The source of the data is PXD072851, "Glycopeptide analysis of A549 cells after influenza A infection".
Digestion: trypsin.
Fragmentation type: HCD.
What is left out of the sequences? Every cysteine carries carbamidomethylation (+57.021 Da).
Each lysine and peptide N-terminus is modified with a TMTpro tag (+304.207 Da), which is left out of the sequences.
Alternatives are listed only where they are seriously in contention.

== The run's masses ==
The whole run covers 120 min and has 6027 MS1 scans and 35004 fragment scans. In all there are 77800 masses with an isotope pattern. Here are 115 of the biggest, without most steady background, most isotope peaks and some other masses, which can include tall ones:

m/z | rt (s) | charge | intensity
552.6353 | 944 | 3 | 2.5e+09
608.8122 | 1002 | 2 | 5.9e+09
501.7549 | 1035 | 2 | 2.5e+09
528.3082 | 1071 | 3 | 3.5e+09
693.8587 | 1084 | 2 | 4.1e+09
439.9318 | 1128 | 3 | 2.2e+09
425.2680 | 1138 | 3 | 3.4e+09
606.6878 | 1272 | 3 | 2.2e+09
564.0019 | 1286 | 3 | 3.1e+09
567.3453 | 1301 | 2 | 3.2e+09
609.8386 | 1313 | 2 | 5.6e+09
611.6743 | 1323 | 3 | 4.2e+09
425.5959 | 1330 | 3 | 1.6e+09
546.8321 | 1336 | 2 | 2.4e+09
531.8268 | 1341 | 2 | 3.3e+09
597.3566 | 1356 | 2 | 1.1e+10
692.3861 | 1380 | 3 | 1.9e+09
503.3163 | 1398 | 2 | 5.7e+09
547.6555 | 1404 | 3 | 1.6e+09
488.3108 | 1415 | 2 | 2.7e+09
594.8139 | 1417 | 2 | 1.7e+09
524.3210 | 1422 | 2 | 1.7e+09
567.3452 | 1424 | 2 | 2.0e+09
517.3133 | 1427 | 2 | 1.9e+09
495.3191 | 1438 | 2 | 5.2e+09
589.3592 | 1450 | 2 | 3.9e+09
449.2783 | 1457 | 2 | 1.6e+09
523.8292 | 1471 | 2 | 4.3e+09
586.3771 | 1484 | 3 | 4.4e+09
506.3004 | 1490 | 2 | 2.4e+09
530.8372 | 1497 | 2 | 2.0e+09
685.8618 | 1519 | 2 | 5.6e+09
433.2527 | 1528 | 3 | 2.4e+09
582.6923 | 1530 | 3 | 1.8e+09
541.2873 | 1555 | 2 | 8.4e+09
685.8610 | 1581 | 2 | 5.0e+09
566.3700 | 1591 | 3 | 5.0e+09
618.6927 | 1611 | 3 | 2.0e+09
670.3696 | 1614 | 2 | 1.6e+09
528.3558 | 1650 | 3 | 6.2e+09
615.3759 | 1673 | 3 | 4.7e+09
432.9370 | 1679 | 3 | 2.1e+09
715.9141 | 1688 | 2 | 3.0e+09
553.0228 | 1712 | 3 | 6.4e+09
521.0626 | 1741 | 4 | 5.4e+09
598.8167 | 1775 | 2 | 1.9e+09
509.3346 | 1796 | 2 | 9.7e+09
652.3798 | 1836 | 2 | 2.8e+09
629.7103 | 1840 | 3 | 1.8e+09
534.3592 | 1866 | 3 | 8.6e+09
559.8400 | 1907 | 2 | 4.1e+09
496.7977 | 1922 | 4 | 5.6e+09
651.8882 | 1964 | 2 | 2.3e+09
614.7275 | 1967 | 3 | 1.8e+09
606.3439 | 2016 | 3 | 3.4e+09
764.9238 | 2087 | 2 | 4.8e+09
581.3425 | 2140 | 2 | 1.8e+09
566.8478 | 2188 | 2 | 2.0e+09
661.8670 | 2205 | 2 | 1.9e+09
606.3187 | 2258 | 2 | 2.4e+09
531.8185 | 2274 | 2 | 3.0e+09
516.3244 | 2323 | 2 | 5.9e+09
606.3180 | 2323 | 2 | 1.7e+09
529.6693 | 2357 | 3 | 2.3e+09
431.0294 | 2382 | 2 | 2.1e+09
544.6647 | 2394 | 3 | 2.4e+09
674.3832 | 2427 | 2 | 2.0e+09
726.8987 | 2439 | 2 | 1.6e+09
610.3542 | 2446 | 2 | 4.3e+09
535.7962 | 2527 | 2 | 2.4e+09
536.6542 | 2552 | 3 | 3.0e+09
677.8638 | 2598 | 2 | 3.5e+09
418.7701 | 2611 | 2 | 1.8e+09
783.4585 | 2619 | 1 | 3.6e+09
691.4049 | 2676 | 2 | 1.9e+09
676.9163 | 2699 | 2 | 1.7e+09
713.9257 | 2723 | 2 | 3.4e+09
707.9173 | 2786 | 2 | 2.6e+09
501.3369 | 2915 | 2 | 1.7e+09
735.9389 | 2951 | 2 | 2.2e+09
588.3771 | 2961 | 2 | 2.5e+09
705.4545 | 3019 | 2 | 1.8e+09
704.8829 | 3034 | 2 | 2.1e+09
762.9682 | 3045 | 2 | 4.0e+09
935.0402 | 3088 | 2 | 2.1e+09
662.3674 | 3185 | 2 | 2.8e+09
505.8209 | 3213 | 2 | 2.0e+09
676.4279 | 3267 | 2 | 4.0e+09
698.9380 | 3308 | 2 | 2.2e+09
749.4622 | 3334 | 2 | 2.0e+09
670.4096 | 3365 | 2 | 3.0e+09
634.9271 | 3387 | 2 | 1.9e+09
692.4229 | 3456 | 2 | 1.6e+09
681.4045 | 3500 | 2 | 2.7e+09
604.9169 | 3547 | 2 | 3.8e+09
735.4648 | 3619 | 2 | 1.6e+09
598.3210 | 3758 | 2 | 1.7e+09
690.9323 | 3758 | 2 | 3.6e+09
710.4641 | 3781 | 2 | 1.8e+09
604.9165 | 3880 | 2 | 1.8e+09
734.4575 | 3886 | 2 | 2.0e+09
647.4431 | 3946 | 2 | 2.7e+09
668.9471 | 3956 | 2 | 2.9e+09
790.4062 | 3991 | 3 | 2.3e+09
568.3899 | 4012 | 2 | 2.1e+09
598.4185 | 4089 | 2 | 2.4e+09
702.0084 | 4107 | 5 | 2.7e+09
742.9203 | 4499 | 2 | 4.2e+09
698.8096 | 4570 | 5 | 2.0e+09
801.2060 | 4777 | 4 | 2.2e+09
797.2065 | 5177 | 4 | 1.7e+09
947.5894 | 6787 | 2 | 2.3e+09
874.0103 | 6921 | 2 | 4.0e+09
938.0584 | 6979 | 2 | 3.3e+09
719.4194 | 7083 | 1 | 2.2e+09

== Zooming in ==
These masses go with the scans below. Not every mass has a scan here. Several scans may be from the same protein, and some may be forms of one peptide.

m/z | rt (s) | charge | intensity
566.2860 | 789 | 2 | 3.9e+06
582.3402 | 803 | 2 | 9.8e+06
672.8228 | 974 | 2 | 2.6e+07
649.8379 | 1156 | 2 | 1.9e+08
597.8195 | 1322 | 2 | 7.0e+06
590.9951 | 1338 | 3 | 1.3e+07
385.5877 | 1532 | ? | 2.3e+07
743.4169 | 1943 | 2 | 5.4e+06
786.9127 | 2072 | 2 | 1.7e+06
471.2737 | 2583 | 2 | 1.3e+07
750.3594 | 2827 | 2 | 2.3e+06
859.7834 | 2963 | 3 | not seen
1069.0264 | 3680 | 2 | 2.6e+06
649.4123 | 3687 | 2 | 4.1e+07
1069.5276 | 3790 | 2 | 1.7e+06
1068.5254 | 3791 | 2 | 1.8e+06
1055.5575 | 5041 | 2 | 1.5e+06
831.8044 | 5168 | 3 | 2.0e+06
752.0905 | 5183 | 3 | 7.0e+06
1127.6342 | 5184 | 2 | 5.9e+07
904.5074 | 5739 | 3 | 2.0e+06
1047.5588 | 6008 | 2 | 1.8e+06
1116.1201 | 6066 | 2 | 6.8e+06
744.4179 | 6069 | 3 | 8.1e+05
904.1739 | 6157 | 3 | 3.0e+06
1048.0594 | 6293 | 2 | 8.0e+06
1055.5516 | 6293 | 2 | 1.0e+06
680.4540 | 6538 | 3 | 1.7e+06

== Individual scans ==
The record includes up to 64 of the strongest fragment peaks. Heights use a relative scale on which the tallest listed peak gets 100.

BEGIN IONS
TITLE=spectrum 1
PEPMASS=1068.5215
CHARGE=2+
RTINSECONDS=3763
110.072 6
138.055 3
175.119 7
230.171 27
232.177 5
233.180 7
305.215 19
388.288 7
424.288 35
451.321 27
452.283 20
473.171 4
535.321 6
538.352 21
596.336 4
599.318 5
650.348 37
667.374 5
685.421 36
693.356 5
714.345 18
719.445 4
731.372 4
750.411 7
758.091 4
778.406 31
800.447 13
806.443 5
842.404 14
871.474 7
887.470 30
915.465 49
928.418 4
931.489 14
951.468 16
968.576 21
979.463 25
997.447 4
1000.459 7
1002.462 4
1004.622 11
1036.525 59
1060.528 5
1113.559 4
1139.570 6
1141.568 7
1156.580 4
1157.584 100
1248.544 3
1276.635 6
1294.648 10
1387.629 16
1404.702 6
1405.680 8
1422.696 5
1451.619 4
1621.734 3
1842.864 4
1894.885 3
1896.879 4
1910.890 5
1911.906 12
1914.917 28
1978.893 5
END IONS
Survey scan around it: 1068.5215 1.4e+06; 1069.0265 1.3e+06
Identified fragments: 451.321 y1+ +K, 538.352 y2+ +S, 685.421 y3+ +F, 800.447 y4+ +D, 931.489 y5+ +M, 1060.528 y6+ +E, 1157.584 y7+ +P, 1294.648 y8+ +H, 1422.696 y9+ +Q, 452.283 b1+ +F, 599.318 b2+ +M(+15.99), 714.345 b3+ +D, 842.404 b4+ +Q, 979.463 b5+ +H, 1451.619 b9+, 1139.570 y7-H2O+, 1276.635 y8-H2O+, 1404.702 y9-H2O+, 1405.680 y9-NH3+, 535.321 b2-CH4SO+, 650.348 b3-CH4SO+, 778.406 b4-CH4SO+, 915.465 b5-CH4SO+, 1141.568 b7-CH4SO+, 1387.629 b9-CH4SO+, 1621.734 b11-CH4SO+, 424.288 a1+, 951.468 a5+, 1036.525 prec-CH4SO++, 473.171 internal-PEMD, 110.072 imm(H), 305.215 cleaved tag
Leading candidate: FM(+15.99)DQHPEMDFSK (confident, 99%)
Protein: Nuclear migration protein nudC (NUDC, Q9Y266)

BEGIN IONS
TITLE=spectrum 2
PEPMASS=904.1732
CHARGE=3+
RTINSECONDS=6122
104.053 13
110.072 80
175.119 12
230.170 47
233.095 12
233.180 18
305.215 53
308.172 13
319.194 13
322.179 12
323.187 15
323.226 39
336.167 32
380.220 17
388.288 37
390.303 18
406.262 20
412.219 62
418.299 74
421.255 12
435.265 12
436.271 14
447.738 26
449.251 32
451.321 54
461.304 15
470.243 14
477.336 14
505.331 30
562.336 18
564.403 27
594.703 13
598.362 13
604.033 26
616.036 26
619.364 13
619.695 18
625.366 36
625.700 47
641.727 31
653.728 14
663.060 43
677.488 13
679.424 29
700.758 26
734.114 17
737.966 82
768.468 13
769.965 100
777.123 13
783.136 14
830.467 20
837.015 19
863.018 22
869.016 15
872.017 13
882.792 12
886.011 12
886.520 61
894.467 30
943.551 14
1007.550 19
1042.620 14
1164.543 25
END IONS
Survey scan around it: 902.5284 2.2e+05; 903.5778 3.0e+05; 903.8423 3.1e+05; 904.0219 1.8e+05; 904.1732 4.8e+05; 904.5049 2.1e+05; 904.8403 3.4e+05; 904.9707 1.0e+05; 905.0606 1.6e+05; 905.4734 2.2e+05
Identified fragments: 406.262 b1+ +T, 505.331 b2+ +V, 894.467 b6+, 1007.550 b7+ +L, 769.965 b9++ +VK, 869.016 b11++ +PT, 830.467 b6-CH4SO+, 943.551 b7-CH4SO+, 1042.620 b8-CH4SO+, 477.336 a2+, 104.053 imm(M), 110.072 imm(H), 305.215 cleaved tag
Leading candidate: TVM(+15.99)NGALVKPTHIIVETMM selected as M+1 (leaning, 65%)
Protein: Sodium- and chloride-dependent taurine transporter (SLC6A6, P31641), if the peptide is right

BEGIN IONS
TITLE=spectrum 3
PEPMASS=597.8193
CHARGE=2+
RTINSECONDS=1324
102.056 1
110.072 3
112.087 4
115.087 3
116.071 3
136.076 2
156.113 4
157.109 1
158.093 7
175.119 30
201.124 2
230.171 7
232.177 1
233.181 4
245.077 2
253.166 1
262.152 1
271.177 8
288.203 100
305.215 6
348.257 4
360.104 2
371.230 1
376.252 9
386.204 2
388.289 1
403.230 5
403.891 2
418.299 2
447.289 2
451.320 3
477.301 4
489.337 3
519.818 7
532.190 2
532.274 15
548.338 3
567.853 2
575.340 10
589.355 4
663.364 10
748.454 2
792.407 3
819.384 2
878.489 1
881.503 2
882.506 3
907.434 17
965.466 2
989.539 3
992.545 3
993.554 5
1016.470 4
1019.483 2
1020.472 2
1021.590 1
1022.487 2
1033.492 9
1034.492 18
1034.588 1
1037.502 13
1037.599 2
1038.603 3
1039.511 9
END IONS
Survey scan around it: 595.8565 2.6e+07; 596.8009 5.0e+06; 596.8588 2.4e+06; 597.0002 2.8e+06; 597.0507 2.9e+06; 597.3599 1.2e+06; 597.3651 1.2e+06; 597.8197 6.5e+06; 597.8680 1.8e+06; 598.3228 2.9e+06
Identified fragments: 175.119 y1+ +R, 288.203 y2+ +L, 403.230 y3+ +D, 532.274 y4+ +E, 819.384 y7+ +TAD, 376.252 b1+ +A, 477.301 b2+ +T, 548.338 b3+ +A, 663.364 b4+ +D, 792.407 b5+ +E, 907.434 b6+ +D, 157.109 y1-H2O+, 158.093 y1-NH3+, 271.177 y2-NH3+, 386.204 y3-NH3+, 348.257 a1+, 245.077 internal-DE, 360.104 internal-DED, 102.056 imm(E), 112.087 imm(R-NH3), 305.215 cleaved tag
Leading candidate: ATADEDLR (confident, 99%)
Protein: Arf-GAP with GTPase, ANK repeat and PH domain-containing protein 11 (AGAP11, Q8TF27) (or a close relative)

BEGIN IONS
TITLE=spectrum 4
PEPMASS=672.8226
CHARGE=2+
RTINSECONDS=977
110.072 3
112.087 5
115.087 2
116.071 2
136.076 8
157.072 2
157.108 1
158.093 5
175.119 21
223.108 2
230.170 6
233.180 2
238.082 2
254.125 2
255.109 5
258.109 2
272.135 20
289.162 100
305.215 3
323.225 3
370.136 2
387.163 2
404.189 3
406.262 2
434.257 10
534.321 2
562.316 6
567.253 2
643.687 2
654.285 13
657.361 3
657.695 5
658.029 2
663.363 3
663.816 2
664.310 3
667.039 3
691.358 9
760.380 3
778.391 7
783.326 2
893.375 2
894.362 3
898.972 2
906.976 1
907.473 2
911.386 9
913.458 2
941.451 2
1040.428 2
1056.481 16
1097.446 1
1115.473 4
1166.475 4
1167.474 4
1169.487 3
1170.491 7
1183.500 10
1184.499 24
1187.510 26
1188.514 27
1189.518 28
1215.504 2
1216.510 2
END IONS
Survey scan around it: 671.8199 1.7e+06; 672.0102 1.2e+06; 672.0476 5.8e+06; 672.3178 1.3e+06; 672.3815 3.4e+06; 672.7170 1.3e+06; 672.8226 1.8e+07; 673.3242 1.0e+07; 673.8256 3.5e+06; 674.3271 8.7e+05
Identified fragments: 175.119 y1+ +R, 289.162 y2+ +N, 404.189 y3+ +D, 567.253 y4+ +Y, 654.285 y5+ +S, 783.326 y6+ +E, 911.386 y7+ +Q, 434.257 b1+ +E, 562.316 b2+ +Q, 691.358 b3+ +E, 778.391 b4+ +S, 941.451 b5+ +Y, 1056.481 b6+ +D, 157.108 y1-H2O+, 158.093 y1-NH3+, 272.135 y2-NH3+, 387.163 y3-NH3+, 893.375 y7-H2O+, 894.362 y7-NH3+, 760.380 b4-H2O+, 406.262 a1+, 534.321 a2+, 663.363 a3+, 913.458 a5+, 663.816 prec-H2O++, 664.310 prec-NH3++, 258.109 internal-QE, 112.087 imm(R-NH3), 136.076 imm(Y), 305.215 cleaved tag
Leading candidate: EQESYDNR (confident, 99%)
Protein: Corepressor interacting with RBPJ 1 (CIR1, Q86X95)

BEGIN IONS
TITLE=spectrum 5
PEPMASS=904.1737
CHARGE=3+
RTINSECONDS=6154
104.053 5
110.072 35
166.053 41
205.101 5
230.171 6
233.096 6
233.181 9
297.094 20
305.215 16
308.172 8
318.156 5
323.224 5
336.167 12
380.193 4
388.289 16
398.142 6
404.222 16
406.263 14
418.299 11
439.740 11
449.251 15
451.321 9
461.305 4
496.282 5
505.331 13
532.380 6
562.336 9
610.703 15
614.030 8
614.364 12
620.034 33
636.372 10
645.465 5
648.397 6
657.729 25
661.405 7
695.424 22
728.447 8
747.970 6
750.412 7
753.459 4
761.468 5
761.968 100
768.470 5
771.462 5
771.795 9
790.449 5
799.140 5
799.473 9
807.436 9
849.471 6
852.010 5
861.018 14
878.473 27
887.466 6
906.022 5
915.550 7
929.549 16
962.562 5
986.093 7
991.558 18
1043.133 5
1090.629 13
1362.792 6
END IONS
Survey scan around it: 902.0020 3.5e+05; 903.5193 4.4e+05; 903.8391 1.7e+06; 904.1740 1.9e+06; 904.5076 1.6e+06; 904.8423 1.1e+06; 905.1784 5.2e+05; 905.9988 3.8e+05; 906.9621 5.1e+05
Identified fragments: 166.053 y1+ +M(+15.99), 297.094 y2+ +M, 398.142 y3+ +T, 406.263 b1+ +T, 505.331 b2+ +V, 636.372 b3+ +M, 750.412 b4+ +N, 807.436 b5+ +G, 878.473 b6+ +A, 991.558 b7+ +L, 1090.629 b8+ +V, 761.968 b9++ +K, 861.018 b11++ +PT, 929.549 b12++ +H, 986.093 b13++ +I, 233.096 y2-CH4SO+, 753.459 b9-NH3++, 852.010 b11-H2O++, 318.156 internal-PTH-H2O, 336.167 internal-PTH, 449.251 internal-PTHI, 532.380 internal-VK, 562.336 internal-PTHII, 645.465 internal-LVK, 661.405 internal-PTHIIV, 768.470 internal-KPTH, 104.053 imm(M), 110.072 imm(H), 305.215 cleaved tag
Leading candidate: TVMNGALVKPTHIIVETMM(+15.99) selected as M+1 (fairly confident, 90%); or TVMNGALVKPTHIIVETM(+15.99)M selected as M+1 (doubtful, 5%)
Protein: Sodium- and chloride-dependent taurine transporter (SLC6A6, P31641)

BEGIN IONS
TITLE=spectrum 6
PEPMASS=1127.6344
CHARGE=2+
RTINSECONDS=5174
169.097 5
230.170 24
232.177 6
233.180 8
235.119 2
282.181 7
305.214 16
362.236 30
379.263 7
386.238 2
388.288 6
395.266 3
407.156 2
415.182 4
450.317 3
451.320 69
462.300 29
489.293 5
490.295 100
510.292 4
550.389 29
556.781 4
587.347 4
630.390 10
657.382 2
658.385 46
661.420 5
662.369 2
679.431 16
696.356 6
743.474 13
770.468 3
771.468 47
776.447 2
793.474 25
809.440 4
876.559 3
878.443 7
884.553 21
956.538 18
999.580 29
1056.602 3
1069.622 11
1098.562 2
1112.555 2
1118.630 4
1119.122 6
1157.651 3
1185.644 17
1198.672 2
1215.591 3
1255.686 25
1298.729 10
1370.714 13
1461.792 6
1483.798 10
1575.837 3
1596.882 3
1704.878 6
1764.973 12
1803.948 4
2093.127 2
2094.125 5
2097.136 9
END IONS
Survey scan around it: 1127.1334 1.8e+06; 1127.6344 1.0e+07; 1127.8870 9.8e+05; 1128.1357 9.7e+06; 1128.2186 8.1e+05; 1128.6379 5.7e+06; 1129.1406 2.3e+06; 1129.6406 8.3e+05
Identified fragments: 451.320 y1+ +K, 550.389 y2+ +V, 679.431 y3+ +E, 793.474 y4+ +N, 956.538 y5+ +Y, 1069.622 y6+ +L, 1198.672 y7+ +E, 1255.686 y8+ +G, 1370.714 y9+ +D, 1483.798 y10+ +I, 1596.882 y11+ +I, 1764.973 y13+ +PA, 362.236 b1+ +G, 490.295 b2+ +Q, 587.347 b3+ +P, 658.385 b4+ +A, 771.468 b5+ +I, 884.553 b6+ +I, 999.580 b7+ +D, 1056.602 b8+ +G, 1185.644 b9+ +E, 1298.729 b10+ +L, 1461.792 b11+ +Y, 1575.837 b12+ +N, 1704.878 b13+ +E, 1803.948 b14+ +V, 661.420 y3-H2O+, 776.447 y4-NH3+, 462.300 a2+, 630.390 a4+, 743.474 a5+, 1157.651 a9+, 1118.630 prec-H2O++, 1119.122 prec-NH3++, 169.097 internal-PA, 282.181 internal-PAI, 395.266 internal-PAII, 407.156 internal-YNE, 415.182 internal-IDGE, 510.292 internal-PAIID, 305.214 cleaved tag
Leading candidate: GQPAIIDGELYNEVK (confident, 99%)
Protein: Nuclear migration protein nudC (NUDC, Q9Y266)

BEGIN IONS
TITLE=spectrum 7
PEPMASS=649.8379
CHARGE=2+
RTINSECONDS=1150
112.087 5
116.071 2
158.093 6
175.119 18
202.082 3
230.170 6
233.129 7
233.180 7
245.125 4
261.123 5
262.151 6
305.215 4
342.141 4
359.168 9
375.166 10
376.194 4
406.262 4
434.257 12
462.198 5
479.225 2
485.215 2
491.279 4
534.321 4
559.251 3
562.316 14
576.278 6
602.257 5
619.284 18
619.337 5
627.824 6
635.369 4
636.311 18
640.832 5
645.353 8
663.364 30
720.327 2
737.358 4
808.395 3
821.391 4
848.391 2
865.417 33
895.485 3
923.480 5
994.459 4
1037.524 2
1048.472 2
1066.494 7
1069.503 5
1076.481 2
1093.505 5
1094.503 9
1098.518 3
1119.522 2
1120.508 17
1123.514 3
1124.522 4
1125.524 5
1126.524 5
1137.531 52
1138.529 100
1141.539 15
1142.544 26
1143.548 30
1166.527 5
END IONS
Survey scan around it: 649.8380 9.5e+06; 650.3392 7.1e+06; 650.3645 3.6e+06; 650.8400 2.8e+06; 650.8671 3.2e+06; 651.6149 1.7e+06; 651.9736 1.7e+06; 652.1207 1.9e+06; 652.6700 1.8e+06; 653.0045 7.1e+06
Identified fragments: 175.119 y1+ +R, 262.151 y2+ +S, 376.194 y3+ +N, 636.311 y5+ +PY, 737.358 y6+ +T, 808.395 y7+ +A, 865.417 y8+ +G, 434.257 b1+ +E, 491.279 b2+ +G, 562.316 b3+ +A, 663.364 b4+ +T, 923.480 b6+ +PY, 1037.524 b7+ +N, 158.093 y1-NH3+, 245.125 y2-NH3+, 359.168 y3-NH3+, 619.284 y5-NH3+, 720.327 y6-NH3+, 848.391 y8-NH3+, 645.353 b4-H2O+, 406.262 a1+, 534.321 a3+, 635.369 a4+, 895.485 a6+, 640.832 prec-H2O++, 375.166 internal-PYN, 462.198 internal-PYNS, 112.087 imm(R-NH3), 305.215 cleaved tag
Leading candidate: EGATPYNSR (confident, 99%)
Protein: Sodium- and chloride-dependent taurine transporter (SLC6A6, P31641)

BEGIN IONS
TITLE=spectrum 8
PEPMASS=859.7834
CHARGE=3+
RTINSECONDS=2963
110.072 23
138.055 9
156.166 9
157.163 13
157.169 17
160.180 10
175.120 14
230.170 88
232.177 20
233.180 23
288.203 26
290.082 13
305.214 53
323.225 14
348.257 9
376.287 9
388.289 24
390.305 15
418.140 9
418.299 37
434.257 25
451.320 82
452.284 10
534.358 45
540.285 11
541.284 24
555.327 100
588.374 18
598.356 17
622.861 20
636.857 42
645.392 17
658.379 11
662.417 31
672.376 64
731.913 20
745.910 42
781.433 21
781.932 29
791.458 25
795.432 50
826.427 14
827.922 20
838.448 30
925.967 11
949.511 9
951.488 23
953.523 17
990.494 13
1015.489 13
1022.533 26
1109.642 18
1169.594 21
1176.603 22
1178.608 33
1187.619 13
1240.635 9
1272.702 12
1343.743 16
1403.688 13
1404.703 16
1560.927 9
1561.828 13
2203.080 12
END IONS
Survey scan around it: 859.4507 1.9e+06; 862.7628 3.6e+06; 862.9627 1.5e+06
Identified fragments: 451.320 y1+ +K, 598.356 y2+ +M(+15.99), 1015.489 y5+ +CEQ, 434.257 b1+ +E, 1109.642 b4+ +KQD, 555.327 b4++, 1272.702 b5+ +Y, 636.857 b5++, 1343.743 b6+ +A, 672.376 b6++, 745.910 b7++ +F, 781.433 b8++ +A, 925.967 b10++ +CE, 534.358 y2-CH4SO+, 662.417 y3-CH4SO+, 791.458 y4-CH4SO+, 951.488 y5-CH4SO+, 1022.533 y6-CH4SO+, 1169.594 y7-CH4SO+, 1240.635 y8-CH4SO+, 1403.688 y9-CH4SO+, 418.140 internal-CEQ, 305.214 cleaved tag, 781.932 b8++ isotope
Leading candidate: EKQDYAFACEQM(+15.99)K selected as M+1 (confident, 99%)
Protein: Leukocyte receptor cluster member 8 (LENG8, Q96PV6)

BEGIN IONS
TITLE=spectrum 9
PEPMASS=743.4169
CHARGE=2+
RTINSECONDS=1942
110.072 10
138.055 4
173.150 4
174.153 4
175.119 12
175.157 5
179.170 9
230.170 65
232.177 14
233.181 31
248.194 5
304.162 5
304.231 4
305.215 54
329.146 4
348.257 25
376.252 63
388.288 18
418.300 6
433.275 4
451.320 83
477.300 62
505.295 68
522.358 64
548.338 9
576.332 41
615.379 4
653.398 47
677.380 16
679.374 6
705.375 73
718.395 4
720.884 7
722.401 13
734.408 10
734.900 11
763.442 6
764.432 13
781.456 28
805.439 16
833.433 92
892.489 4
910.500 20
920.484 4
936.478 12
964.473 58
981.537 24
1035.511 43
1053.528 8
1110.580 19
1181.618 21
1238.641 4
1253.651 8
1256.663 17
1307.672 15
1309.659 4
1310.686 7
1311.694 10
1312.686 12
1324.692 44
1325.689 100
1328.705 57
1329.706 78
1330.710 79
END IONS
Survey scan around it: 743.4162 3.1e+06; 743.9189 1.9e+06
Identified fragments: 451.320 y1+ +K, 522.358 y2+ +A, 653.398 y3+ +M, 781.456 y4+ +Q, 910.500 y5+ +E, 981.537 y6+ +A, 1110.580 y7+ +E, 376.252 b1+ +A, 505.295 b2+ +E, 576.332 b3+ +A, 705.375 b4+ +E, 833.433 b5+ +Q, 964.473 b6+ +M, 1035.511 b7+ +A, 763.442 y4-H2O+, 764.432 y4-NH3+, 892.489 y5-H2O+, 348.257 a1+, 477.300 a2+, 548.338 a3+, 677.380 a4+, 805.439 a5+, 936.478 a6+, 734.408 prec-H2O++, 734.900 prec-NH3++, 329.146 internal-AEQ, 305.215 cleaved tag
Leading candidate: AEAEQMAK (confident, 99%)
Protein: Flotillin-1 (FLOT1, O75955)

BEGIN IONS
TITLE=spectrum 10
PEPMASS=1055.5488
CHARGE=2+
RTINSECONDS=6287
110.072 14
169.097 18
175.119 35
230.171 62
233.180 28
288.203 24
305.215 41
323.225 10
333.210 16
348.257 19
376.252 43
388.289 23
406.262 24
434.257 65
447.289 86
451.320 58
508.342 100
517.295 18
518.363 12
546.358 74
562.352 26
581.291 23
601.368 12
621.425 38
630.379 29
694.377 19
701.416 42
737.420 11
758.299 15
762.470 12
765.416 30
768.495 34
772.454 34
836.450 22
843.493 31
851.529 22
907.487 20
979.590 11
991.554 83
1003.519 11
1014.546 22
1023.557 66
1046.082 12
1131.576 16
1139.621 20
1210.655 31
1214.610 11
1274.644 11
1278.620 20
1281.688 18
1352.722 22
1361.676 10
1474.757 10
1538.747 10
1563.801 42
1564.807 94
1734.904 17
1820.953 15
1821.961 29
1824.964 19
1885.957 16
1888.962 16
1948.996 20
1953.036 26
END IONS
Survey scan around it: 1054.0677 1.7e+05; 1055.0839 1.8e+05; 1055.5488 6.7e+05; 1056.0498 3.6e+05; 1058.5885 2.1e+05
Identified fragments: 451.320 y1+ +K, 508.342 y2+ +G, 621.425 y3+ +L, 768.495 y4+ +F, 434.257 b1+ +E, 581.291 b2+ +M(+15.99), 694.377 b3+ +L, 765.416 b4+ +A, 836.450 b5+ +A, 907.487 b6+ +A, 851.529 y5-CH4SO+, 979.590 y6-CH4SO+, 1139.621 y7-CH4SO+, 1210.655 y8-CH4SO+, 1281.688 y9-CH4SO+, 517.295 b2-CH4SO+, 630.379 b3-CH4SO+, 701.416 b4-CH4SO+, 772.454 b5-CH4SO+, 843.493 b6-CH4SO+, 1003.519 b7-CH4SO+, 1131.576 b8-CH4SO+, 1278.620 b9-CH4SO+, 406.262 a1+, 737.420 a4+, 1023.557 prec-CH4SO++, 305.215 cleaved tag
Leading candidate: EM(+15.99)LAAACQM(+15.99)FLGK (fairly confident, 90%)
Protein: Flotillin-1 (FLOT1, O75955)

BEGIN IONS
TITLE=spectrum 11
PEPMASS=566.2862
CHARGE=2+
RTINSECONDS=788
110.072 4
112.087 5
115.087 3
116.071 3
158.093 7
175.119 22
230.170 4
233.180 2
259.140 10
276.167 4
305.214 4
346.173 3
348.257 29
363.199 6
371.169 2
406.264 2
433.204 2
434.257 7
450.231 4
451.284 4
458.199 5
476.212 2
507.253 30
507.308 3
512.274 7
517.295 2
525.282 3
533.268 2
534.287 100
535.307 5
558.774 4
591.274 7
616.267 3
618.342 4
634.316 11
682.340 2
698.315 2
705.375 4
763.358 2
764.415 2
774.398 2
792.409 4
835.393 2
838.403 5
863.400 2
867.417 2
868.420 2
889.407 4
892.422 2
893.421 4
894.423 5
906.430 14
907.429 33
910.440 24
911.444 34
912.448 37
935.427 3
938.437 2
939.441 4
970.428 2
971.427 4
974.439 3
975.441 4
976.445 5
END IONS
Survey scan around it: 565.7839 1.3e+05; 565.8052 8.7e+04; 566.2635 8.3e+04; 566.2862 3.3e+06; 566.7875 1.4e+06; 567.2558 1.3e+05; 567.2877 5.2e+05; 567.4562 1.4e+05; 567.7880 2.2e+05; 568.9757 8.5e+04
Identified fragments: 175.119 y1+ +R, 276.167 y2+ +T, 363.199 y3+ +S, 450.231 y4+ +S, 698.315 y6+ +TM(+15.99), 434.257 b1+ +E, 535.307 b2+ +T, 682.340 b3+ +M(+15.99), 158.093 y1-NH3+, 259.140 y2-NH3+, 346.173 y3-NH3+, 433.204 y4-NH3+, 533.268 y5-CH4SO+, 634.316 y6-CH4SO+, 517.295 b2-H2O+, 618.342 b3-CH4SO+, 705.375 b4-CH4SO+, 792.409 b5-CH4SO+, 939.441 b6-H2O+, 406.264 a1+, 507.308 a2+, 534.287 prec-CH4SO++, 112.087 imm(R-NH3), 305.214 cleaved tag
Leading candidate: ETM(+15.99)SSTR (confident, 99%)
Protein: Receptor-type tyrosine-protein phosphatase mu (PTPRM, P28827)

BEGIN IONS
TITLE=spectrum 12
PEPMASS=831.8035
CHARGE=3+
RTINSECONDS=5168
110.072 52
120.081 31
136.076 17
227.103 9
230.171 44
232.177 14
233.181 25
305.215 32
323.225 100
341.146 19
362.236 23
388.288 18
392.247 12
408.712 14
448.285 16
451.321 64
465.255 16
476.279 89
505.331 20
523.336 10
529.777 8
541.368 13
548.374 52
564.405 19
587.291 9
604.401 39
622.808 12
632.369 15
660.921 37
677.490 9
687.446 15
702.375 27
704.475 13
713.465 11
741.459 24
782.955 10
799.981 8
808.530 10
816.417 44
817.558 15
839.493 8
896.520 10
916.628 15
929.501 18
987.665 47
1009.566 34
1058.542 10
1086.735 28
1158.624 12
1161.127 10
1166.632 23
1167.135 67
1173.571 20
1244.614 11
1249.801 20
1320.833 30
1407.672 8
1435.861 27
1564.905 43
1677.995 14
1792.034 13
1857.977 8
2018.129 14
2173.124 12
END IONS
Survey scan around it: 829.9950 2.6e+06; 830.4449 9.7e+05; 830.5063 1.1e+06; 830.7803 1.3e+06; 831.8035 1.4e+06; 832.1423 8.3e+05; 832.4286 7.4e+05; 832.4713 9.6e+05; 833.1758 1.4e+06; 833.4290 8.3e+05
Identified fragments: 451.321 y1+ +K, 548.374 y2+ +P, 704.475 y3+ +R, 817.558 y4+ +I, 916.628 y5+ +V, 987.665 y6+ +A, 1086.735 y7+ +V, 1249.801 y8+ +Y, 1320.833 y9+ +A, 660.921 y9++, 1435.861 y10+ +D, 1564.905 y11+ +E, 782.955 y11++, 1677.995 y12+ +I, 839.493 y12++, 1792.034 y13+ +N, 896.520 y13++, 2018.129 y15+ +PE, 1009.566 y15++, 362.236 b1+ +G, 476.279 b2+ +N, 702.375 b4+ +PE, 816.417 b5+ +N, 929.501 b6+ +I, 1058.542 b7+ +E, 1173.571 b8+ +D, 1244.614 b9+ +A, 1407.672 b10+ +Y, 687.446 y3-NH3+, 448.285 a2+, 227.103 internal-PE, 341.146 internal-NPE, 136.076 imm(Y), 305.215 cleaved tag
Leading candidate: GNPENIEDAYVAVIRPK (confident, 99%)
Protein: Krev interaction trapped protein 1 (KRIT1, O00522)

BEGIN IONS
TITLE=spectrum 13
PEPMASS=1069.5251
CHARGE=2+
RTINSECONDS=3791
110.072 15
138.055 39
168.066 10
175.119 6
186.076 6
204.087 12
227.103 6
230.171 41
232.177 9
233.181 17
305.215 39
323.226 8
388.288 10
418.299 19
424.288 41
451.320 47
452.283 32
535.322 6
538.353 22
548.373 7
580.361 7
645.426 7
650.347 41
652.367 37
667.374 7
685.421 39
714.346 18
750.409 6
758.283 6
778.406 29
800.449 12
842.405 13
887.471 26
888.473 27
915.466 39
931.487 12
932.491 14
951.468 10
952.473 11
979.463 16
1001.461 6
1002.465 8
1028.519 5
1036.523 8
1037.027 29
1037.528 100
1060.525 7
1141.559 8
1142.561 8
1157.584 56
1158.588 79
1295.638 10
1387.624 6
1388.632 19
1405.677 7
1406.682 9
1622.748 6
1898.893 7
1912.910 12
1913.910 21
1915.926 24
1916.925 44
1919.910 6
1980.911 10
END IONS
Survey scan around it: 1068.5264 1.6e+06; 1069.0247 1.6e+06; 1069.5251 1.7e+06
Identified fragments: 451.320 y1+ +K, 538.353 y2+ +S, 685.421 y3+ +F, 800.449 y4+ +D, 931.487 y5+ +M, 1060.525 y6+ +E, 1157.584 y7+ +P, 452.283 b1+ +F, 714.346 b3+ +M(+15.99)D, 842.405 b4+ +Q, 979.463 b5+ +H, 1405.677 y9-NH3+, 535.322 b2-CH4SO+, 650.347 b3-CH4SO+, 778.406 b4-CH4SO+, 915.466 b5-CH4SO+, 1141.559 b7-CH4SO+, 1387.624 b9-CH4SO+, 424.288 a1+, 951.468 a5+, 1036.523 prec-CH4SO++, 110.072 imm(H), 305.215 cleaved tag, 932.491 y5+ isotope, 952.473 a5+ isotope, 1037.027 prec-CH4SO++ isotope, 1037.528 prec-CH4SO++ 2nd isotope, 1142.561 b7-CH4SO+ isotope, 1158.588 y7+ isotope, 1388.632 b9-CH4SO+ isotope, 1406.682 y9-NH3+ isotope
Leading candidate: FM(+15.99)DQHPEMDFSK selected as M+2 (confident, 99%)
Protein: Nuclear migration protein nudC (NUDC, Q9Y266)

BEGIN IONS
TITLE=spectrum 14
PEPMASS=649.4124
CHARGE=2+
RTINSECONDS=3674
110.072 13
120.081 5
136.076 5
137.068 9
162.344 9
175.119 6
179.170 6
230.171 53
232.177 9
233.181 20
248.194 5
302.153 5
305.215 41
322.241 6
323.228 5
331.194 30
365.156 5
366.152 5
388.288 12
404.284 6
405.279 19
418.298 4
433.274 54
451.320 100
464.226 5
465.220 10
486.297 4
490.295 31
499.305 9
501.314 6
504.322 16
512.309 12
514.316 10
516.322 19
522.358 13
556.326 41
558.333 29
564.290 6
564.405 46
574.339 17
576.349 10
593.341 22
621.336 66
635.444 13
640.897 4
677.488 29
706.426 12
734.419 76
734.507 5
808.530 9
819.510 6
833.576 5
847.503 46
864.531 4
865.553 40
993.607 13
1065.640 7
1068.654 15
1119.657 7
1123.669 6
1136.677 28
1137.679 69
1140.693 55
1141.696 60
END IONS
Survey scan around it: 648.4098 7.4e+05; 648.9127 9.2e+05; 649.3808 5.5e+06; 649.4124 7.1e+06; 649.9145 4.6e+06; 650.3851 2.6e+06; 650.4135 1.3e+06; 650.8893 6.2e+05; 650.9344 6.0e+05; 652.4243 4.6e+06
Identified fragments: no assignments
Leading candidate: none found

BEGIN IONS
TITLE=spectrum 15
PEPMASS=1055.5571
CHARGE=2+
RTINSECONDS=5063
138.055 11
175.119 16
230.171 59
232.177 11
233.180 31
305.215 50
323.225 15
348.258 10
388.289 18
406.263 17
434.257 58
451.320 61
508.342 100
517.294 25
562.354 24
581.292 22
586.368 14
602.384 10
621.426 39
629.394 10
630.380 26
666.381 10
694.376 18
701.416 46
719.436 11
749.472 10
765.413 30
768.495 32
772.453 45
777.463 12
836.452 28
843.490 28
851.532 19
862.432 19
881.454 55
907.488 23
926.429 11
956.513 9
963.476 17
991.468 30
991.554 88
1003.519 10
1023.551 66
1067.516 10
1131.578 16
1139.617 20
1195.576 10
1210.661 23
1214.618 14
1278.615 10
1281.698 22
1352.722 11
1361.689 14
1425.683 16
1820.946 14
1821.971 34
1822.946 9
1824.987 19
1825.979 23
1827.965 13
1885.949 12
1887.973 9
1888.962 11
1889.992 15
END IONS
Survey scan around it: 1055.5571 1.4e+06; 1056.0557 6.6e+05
Same precursor as scan 10, but 20 min earlier. The peaks in common include scan 10's b3+, b4+, b5+, b6+, y1+, y2+, y3+ and y4+.
Identified fragments: 451.320 y1+ +K, 508.342 y2+ +G, 621.426 y3+ +L, 768.495 y4+ +F, 434.257 b1+ +E, 581.292 b2+ +M(+15.99), 694.376 b3+ +L, 765.413 b4+ +A, 836.452 b5+ +A, 907.488 b6+ +A, 1067.516 b7+ +C, 1195.576 b8+ +Q, 851.532 y5-CH4SO+, 1139.617 y7-CH4SO+, 1210.661 y8-CH4SO+, 1281.698 y9-CH4SO+, 517.294 b2-CH4SO+, 630.380 b3-CH4SO+, 701.416 b4-CH4SO+, 772.453 b5-CH4SO+, 843.490 b6-CH4SO+, 1003.519 b7-CH4SO+, 1131.578 b8-CH4SO+, 1278.615 b9-CH4SO+, 1425.683 b10-CH4SO+, 406.263 a1+, 666.381 a3+, 1023.551 prec-CH4SO++, 305.215 cleaved tag
Leading candidate: EM(+15.99)LAAACQM(+15.99)FLGK (confident, 99%)
Protein: Flotillin-1 (FLOT1, O75955)

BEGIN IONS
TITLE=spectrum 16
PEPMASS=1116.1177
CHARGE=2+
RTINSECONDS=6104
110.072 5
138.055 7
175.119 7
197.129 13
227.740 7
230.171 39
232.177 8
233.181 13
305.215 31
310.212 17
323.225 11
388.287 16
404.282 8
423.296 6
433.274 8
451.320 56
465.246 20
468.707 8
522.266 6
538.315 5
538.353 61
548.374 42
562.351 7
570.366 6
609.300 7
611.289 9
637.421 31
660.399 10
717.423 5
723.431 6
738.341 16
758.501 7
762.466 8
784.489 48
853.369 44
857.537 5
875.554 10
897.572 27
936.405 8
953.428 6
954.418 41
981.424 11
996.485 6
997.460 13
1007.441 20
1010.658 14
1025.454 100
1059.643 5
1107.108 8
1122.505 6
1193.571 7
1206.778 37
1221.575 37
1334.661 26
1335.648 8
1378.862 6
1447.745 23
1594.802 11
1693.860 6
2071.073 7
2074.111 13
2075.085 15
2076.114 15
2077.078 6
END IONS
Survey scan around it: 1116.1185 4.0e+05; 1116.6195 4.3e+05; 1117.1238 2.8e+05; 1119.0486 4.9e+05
Identified fragments: 451.320 y1+ +K, 538.353 y2+ +S, 637.421 y3+ +V, 784.489 y4+ +F, 897.572 y5+ +I, 1010.658 y6+ +I, 1206.778 y8+ +PV, 1378.862 y10+ +TA, 465.246 b1+ +C, 522.266 b2+ +G, 609.300 b3+ +S, 738.341 b4+ +E, 853.369 b5+ +D, 954.418 b6+ +T, 1025.454 b7+ +A, 1122.505 b8+ +P, 1221.575 b9+ +V, 1334.661 b10+ +I, 1447.745 b11+ +I, 1594.802 b12+ +F, 936.405 b6-H2O+, 1007.441 b7-H2O+, 997.460 a7+, 1107.108 prec-H2O++, 197.129 internal-PV, 310.212 internal-PVI, 423.296 internal-PVII, 570.366 internal-PVIIF, 305.215 cleaved tag
Leading candidate: CGSEDTAPVIIFVSK (confident, 99%)
Protein: Elongation factor-like GTPase 1 (EFL1, Q7Z2Z2)

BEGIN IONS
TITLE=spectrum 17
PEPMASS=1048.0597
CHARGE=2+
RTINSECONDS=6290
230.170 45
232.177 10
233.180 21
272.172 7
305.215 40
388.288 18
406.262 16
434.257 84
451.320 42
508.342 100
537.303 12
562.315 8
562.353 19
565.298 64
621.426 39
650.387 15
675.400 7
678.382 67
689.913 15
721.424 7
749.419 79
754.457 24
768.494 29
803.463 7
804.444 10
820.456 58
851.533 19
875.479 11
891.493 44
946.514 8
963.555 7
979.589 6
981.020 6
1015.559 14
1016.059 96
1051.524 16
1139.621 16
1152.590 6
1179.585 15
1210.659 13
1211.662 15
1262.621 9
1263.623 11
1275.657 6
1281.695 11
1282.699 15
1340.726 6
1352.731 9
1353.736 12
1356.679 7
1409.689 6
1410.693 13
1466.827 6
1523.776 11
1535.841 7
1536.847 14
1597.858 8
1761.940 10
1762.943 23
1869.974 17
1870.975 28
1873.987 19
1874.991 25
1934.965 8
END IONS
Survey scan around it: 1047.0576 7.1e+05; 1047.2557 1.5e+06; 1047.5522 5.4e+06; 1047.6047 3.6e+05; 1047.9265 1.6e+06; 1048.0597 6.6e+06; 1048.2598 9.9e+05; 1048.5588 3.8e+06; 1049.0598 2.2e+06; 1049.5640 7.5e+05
Identified fragments: 451.320 y1+ +K, 508.342 y2+ +G, 621.426 y3+ +L, 768.494 y4+ +F, 434.257 b1+ +E, 565.298 b2+ +M, 678.382 b3+ +L, 749.419 b4+ +A, 820.456 b5+ +A, 891.493 b6+ +A, 1051.524 b7+ +C, 1179.585 b8+ +Q, 851.533 y5-CH4SO+, 979.589 y6-CH4SO+, 1139.621 y7-CH4SO+, 1210.659 y8-CH4SO+, 1281.695 y9-CH4SO+, 1352.731 y10-CH4SO+, 1262.621 b9-CH4SO+, 1409.689 b10-CH4SO+, 406.262 a1+, 537.303 a2+, 650.387 a3+, 721.424 a4+, 1015.559 prec-CH4SO++, 305.215 cleaved tag, 1016.059 prec-CH4SO++ isotope, 1211.662 y8-CH4SO+ isotope, 1263.623 b9-CH4SO+ isotope, 1282.699 y9-CH4SO+ isotope, 1353.736 y10-CH4SO+ isotope, 1410.693 b10-CH4SO+ isotope
Leading candidate: EMLAAACQM(+15.99)FLGK selected as M+1 (confident, 99%)
Protein: Flotillin-1 (FLOT1, O75955)

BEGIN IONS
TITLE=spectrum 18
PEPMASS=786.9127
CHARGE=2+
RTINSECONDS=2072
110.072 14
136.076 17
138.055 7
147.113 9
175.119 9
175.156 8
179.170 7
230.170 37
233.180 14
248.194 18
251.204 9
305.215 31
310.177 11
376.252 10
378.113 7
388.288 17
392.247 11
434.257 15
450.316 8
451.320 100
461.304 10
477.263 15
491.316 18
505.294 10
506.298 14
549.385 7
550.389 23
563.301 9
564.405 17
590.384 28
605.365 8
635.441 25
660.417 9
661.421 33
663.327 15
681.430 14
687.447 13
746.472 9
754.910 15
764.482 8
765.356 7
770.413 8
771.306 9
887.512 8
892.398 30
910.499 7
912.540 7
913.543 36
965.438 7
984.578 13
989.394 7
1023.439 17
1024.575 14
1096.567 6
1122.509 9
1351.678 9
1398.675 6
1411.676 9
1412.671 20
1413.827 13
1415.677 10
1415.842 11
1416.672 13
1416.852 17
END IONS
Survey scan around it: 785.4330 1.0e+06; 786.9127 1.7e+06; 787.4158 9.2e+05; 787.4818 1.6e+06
Identified fragments: 451.320 y1+ +K, 550.389 y2+ +V, 681.430 y3+ +M, 910.499 y5+ +ND, 1096.567 y7+ +AD, 477.263 b2+ +GD, 663.327 b4+ +AD, 892.398 b6+ +ND, 1023.439 b7+ +M, 1122.509 b8+ +V, 305.215 cleaved tag
Leading candidate: GDADNDMVK (confident, 99%)
Protein: ATP-binding cassette sub-family A member 2 (ABCA2, Q9BZC7)
Further peaks fit a co-eluting peptide: SVVAPEHVK [z=2] - 491.316 b2+, 590.384 b3+, 661.421 b4+, 687.447 y3+, 887.512 b6+, 913.543 y5+, 984.578 y6+, 1024.575 b7+

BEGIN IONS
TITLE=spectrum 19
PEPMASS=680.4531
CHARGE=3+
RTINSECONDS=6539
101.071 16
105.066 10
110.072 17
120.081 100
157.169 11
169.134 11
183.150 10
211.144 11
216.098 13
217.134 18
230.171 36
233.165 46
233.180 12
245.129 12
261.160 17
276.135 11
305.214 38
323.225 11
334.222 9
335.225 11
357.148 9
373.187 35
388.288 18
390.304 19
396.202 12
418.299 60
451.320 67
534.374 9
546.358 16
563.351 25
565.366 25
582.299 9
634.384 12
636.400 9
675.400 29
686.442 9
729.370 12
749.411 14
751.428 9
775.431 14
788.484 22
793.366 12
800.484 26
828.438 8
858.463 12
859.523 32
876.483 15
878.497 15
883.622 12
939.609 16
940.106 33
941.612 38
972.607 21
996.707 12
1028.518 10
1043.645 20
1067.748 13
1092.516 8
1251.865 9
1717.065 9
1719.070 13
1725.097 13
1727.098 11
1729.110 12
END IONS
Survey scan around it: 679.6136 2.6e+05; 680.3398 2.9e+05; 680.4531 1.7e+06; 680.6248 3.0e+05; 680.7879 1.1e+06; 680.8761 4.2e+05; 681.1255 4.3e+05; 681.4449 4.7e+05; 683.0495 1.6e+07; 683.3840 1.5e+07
Identified fragments: 451.320 y1+ +K, 883.622 y2+ +K, 996.707 y3+ +L, 1067.748 y4+ +A, 534.374 y4++, 1251.865 y6+ +AL, 418.299 b1+ +L, 546.358 b2+ +Q, 675.400 b3+ +E, 788.484 b4+ +L, 859.523 b5+ +A, 972.607 b6+ +L, 1043.645 b7+ +A, 390.304 a1+, 101.071 imm(Q), 305.214 cleaved tag
Leading candidate: LQELALALKK (confident, 99%)
Protein: Transmembrane protein 120A (TMEM120A, Q9BXJ8)

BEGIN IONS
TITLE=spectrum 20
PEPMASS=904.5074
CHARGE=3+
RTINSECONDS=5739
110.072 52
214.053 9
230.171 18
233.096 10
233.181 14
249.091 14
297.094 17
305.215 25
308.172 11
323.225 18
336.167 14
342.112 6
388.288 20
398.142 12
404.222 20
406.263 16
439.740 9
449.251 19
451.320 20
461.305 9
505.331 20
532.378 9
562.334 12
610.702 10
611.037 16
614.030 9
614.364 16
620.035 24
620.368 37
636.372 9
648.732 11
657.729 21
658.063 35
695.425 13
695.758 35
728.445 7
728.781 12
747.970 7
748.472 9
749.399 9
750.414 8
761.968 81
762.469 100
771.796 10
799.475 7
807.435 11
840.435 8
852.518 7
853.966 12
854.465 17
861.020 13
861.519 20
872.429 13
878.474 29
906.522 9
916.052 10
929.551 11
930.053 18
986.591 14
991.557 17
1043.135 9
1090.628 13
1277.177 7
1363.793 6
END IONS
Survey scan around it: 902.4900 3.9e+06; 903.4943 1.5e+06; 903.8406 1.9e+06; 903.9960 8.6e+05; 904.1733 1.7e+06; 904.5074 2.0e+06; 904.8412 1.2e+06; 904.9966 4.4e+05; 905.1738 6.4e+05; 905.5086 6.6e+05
Identified fragments: 297.094 y2+ +M(+15.99)M, 398.142 y3+ +T, 406.263 b1+ +T, 505.331 b2+ +V, 636.372 b3+ +M, 750.414 b4+ +N, 807.435 b5+ +G, 878.474 b6+ +A, 991.557 b7+ +L, 1090.628 b8+ +V, 761.968 b9++ +K, 861.020 b11++ +PT, 929.551 b12++ +H, 233.096 y2-CH4SO+, 336.167 internal-PTH, 449.251 internal-PTHI, 562.334 internal-PTHII, 110.072 imm(H), 305.215 cleaved tag, 762.469 b9++ isotope, 861.519 b11++ isotope, 930.053 b12++ isotope
Leading candidate: TVMNGALVKPTHIIVETM(+15.99)M selected as M+2 (tentative, 60%); or TVMNGALVKPTHIIVETMM(+15.99) selected as M+2 (doubtful, 35%)
Protein: Sodium- and chloride-dependent taurine transporter (SLC6A6, P31641)

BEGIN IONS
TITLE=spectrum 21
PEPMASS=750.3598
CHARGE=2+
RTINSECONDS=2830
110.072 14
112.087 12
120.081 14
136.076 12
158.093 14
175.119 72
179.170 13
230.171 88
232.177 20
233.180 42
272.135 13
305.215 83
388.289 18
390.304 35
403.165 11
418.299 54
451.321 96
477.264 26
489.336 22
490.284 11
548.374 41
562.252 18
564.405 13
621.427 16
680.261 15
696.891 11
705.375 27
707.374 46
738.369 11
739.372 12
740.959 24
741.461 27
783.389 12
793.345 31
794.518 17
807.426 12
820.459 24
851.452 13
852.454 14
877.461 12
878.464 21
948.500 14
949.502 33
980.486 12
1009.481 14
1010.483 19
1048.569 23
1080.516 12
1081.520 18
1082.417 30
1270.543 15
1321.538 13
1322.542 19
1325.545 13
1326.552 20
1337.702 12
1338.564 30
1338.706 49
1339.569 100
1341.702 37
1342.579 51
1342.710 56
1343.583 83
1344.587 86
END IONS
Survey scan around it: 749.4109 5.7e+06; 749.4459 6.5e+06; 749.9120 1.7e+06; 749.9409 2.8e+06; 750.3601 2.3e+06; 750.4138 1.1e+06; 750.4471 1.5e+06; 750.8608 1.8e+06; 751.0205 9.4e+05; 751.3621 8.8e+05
Identified fragments: 175.119 y1+ +R, 680.261 y5+, 793.345 y6+ +L, 1082.417 y8+ +CE, 418.299 b1+ +L, 707.374 b3+ +CE, 820.459 b4+ +L, 980.486 b5+ +C, 158.093 y1-NH3+, 272.135 y2-NH3+, 390.304 a1+, 112.087 imm(R-NH3), 305.215 cleaved tag
Leading candidate: LCELCCANR (confident, 99%)
Protein: AarF domain-containing protein kinase 1 (ADCK1, Q86TW2)

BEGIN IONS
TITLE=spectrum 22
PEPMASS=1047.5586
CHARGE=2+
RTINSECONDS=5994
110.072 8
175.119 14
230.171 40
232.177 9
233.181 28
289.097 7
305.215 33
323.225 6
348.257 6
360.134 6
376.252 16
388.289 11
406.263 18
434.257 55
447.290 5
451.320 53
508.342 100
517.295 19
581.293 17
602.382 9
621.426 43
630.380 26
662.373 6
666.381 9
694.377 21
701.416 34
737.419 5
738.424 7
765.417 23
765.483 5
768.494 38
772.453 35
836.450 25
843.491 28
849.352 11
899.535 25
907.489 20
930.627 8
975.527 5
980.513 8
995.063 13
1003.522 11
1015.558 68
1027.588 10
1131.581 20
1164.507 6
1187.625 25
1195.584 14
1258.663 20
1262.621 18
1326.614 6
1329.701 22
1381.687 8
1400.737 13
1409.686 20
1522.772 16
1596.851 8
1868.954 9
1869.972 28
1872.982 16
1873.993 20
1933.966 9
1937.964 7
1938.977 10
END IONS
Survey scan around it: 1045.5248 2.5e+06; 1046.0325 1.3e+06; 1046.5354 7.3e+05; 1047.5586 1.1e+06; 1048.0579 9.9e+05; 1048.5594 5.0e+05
Compared with scan 10, this peptide measures about 15.98 Da lighter. The peaks in common include that scan's b3+, b4+, b5+, b6+, y1+, y2+, y3+ and y4+.
Identified fragments: 451.320 y1+ +K, 508.342 y2+ +G, 621.426 y3+ +L, 768.494 y4+ +F, 899.535 y5+ +M, 1027.588 y6+ +Q, 1187.625 y7+ +C, 1258.663 y8+ +A, 1329.701 y9+ +A, 1400.737 y10+ +A, 434.257 b1+ +E, 581.293 b2+ +M(+15.99), 694.377 b3+ +L, 765.417 b4+ +A, 836.450 b5+ +A, 907.489 b6+ +A, 1195.584 b8+ +CQ, 1326.614 b9+ +M, 1596.851 y12-CH4SO+, 517.295 b2-CH4SO+, 630.380 b3-CH4SO+, 701.416 b4-CH4SO+, 772.453 b5-CH4SO+, 843.491 b6-CH4SO+, 1003.522 b7-CH4SO+, 1131.581 b8-CH4SO+, 1262.621 b9-CH4SO+, 1409.686 b10-CH4SO+, 1522.772 b11-CH4SO+, 406.263 a1+, 666.381 a3+, 737.419 a4+, 1015.558 prec-CH4SO++, 289.097 internal-CQ, 360.134 internal-ACQ, 305.215 cleaved tag
Leading candidate: EM(+15.99)LAAACQMFLGK (confident, 99%)
Protein: Flotillin-1 (FLOT1, O75955)

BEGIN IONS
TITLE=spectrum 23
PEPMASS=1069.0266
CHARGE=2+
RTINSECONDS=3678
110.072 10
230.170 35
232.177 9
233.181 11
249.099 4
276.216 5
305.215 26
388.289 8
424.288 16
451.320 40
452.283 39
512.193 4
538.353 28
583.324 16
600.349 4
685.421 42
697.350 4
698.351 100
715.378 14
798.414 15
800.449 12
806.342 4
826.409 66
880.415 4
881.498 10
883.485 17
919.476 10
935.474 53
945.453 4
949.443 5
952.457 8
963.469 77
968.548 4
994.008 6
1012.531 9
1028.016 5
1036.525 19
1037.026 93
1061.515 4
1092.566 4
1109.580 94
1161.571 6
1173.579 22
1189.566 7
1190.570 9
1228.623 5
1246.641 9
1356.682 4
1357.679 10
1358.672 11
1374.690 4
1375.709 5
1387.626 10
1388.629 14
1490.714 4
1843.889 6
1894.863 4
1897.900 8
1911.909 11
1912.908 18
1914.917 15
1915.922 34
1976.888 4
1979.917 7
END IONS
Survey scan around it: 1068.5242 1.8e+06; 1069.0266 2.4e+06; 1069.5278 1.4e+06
Identified fragments: 451.320 y1+ +K, 538.353 y2+ +S, 685.421 y3+ +F, 800.449 y4+ +D, 1173.579 y7+ +PEM(+15.99), 452.283 b1+ +F, 583.324 b2+ +M, 698.351 b3+ +D, 826.409 b4+ +Q, 963.469 b5+ +H, 1189.566 b7+ +PE, 883.485 y5-CH4SO+, 1012.531 y6-CH4SO+, 1109.580 y7-CH4SO+, 1246.641 y8-CH4SO+, 1374.690 y9-CH4SO+, 945.453 b5-H2O+, 1387.626 b9-CH4SO+, 424.288 a1+, 798.414 a4+, 935.474 a5+, 1161.571 a7+, 1036.525 prec-CH4SO++, 512.193 internal-MDQH, 110.072 imm(H), 305.215 cleaved tag, 1037.026 prec-CH4SO++ isotope, 1190.570 b7+ isotope, 1388.629 b9-CH4SO+ isotope
Leading candidate: FMDQHPEM(+15.99)DFSK selected as M+1 (confident, 99%)
Protein: Nuclear migration protein nudC (NUDC, Q9Y266)

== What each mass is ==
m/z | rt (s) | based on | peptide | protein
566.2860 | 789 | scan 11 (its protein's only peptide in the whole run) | ETM(+15.99)SSTR | PTPRM (rests on one peptide)
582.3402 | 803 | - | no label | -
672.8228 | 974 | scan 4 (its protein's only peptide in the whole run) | EQESYDNR | CIR1 (rests on one peptide)
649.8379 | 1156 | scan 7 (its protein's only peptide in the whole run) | EGATPYNSR | SLC6A6 (rests on one peptide)
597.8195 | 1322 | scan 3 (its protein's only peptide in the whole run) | ATADEDLR | AGAP11 (or a close relative) (rests on one peptide)
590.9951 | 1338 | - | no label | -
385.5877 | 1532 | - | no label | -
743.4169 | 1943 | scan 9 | AEAEQMAK | FLOT1
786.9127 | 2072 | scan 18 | GDADNDMVK | ABCA2
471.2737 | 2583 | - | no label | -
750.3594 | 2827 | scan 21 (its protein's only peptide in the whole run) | LCELCCANR | ADCK1 (rests on one peptide)
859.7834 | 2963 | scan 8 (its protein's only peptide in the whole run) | EKQDYAFACEQM(+15.99)K selected as M+1 | LENG8 (rests on one peptide)
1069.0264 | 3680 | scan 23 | FMDQHPEM(+15.99)DFSK selected as M+1 | NUDC
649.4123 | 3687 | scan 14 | no label | -
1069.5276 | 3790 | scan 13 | FM(+15.99)DQHPEMDFSK selected as M+2 | NUDC
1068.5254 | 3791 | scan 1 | FM(+15.99)DQHPEMDFSK | NUDC
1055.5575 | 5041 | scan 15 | EM(+15.99)LAAACQM(+15.99)FLGK | FLOT1
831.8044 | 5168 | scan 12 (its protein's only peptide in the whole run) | GNPENIEDAYVAVIRPK | KRIT1 (rests on one peptide)
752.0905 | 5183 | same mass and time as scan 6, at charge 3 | GQPAIIDGELYNEVK | NUDC
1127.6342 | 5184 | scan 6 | GQPAIIDGELYNEVK | NUDC
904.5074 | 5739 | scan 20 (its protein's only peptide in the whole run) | TVMNGALVKPTHIIVETM(+15.99)M selected as M+2 (site uncertain) | SLC6A6 (rests on one peptide)
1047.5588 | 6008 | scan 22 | EM(+15.99)LAAACQMFLGK | FLOT1
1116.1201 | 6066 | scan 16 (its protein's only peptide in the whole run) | CGSEDTAPVIIFVSK | EFL1 (rests on one peptide)
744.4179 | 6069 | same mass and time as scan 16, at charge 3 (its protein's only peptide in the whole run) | CGSEDTAPVIIFVSK | EFL1 (rests on one peptide)
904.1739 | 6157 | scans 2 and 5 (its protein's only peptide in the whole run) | TVMNGALVKPTHIIVETMM(+15.99) selected as M+1 (site uncertain) | SLC6A6 (rests on one peptide)
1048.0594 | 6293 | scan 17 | EMLAAACQM(+15.99)FLGK selected as M+1 | FLOT1
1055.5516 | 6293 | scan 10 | EM(+15.99)LAAACQM(+15.99)FLGK | FLOT1
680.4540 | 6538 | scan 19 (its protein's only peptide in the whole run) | LQELALALKK | TMEM120A (rests on one peptide)

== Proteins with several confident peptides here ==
- Scans 1, 6, 13 and 23: 2 peptides of Nuclear migration protein nudC (NUDC, Q9Y266). These scans cover residues 213-227 and 316-327 of its 331 residues.
- Scans 5, 7 and 20: 2 peptides of Sodium- and chloride-dependent taurine transporter (SLC6A6, P31641). These scans cover residues 593-620 of its 620 residues. Scan 2 may belong here too.
- Scans 9, 10, 15, 17 and 22: 2 peptides of Flotillin-1 (FLOT1, O75955). These scans cover residues 79-91 and 333-340 of its 427 residues.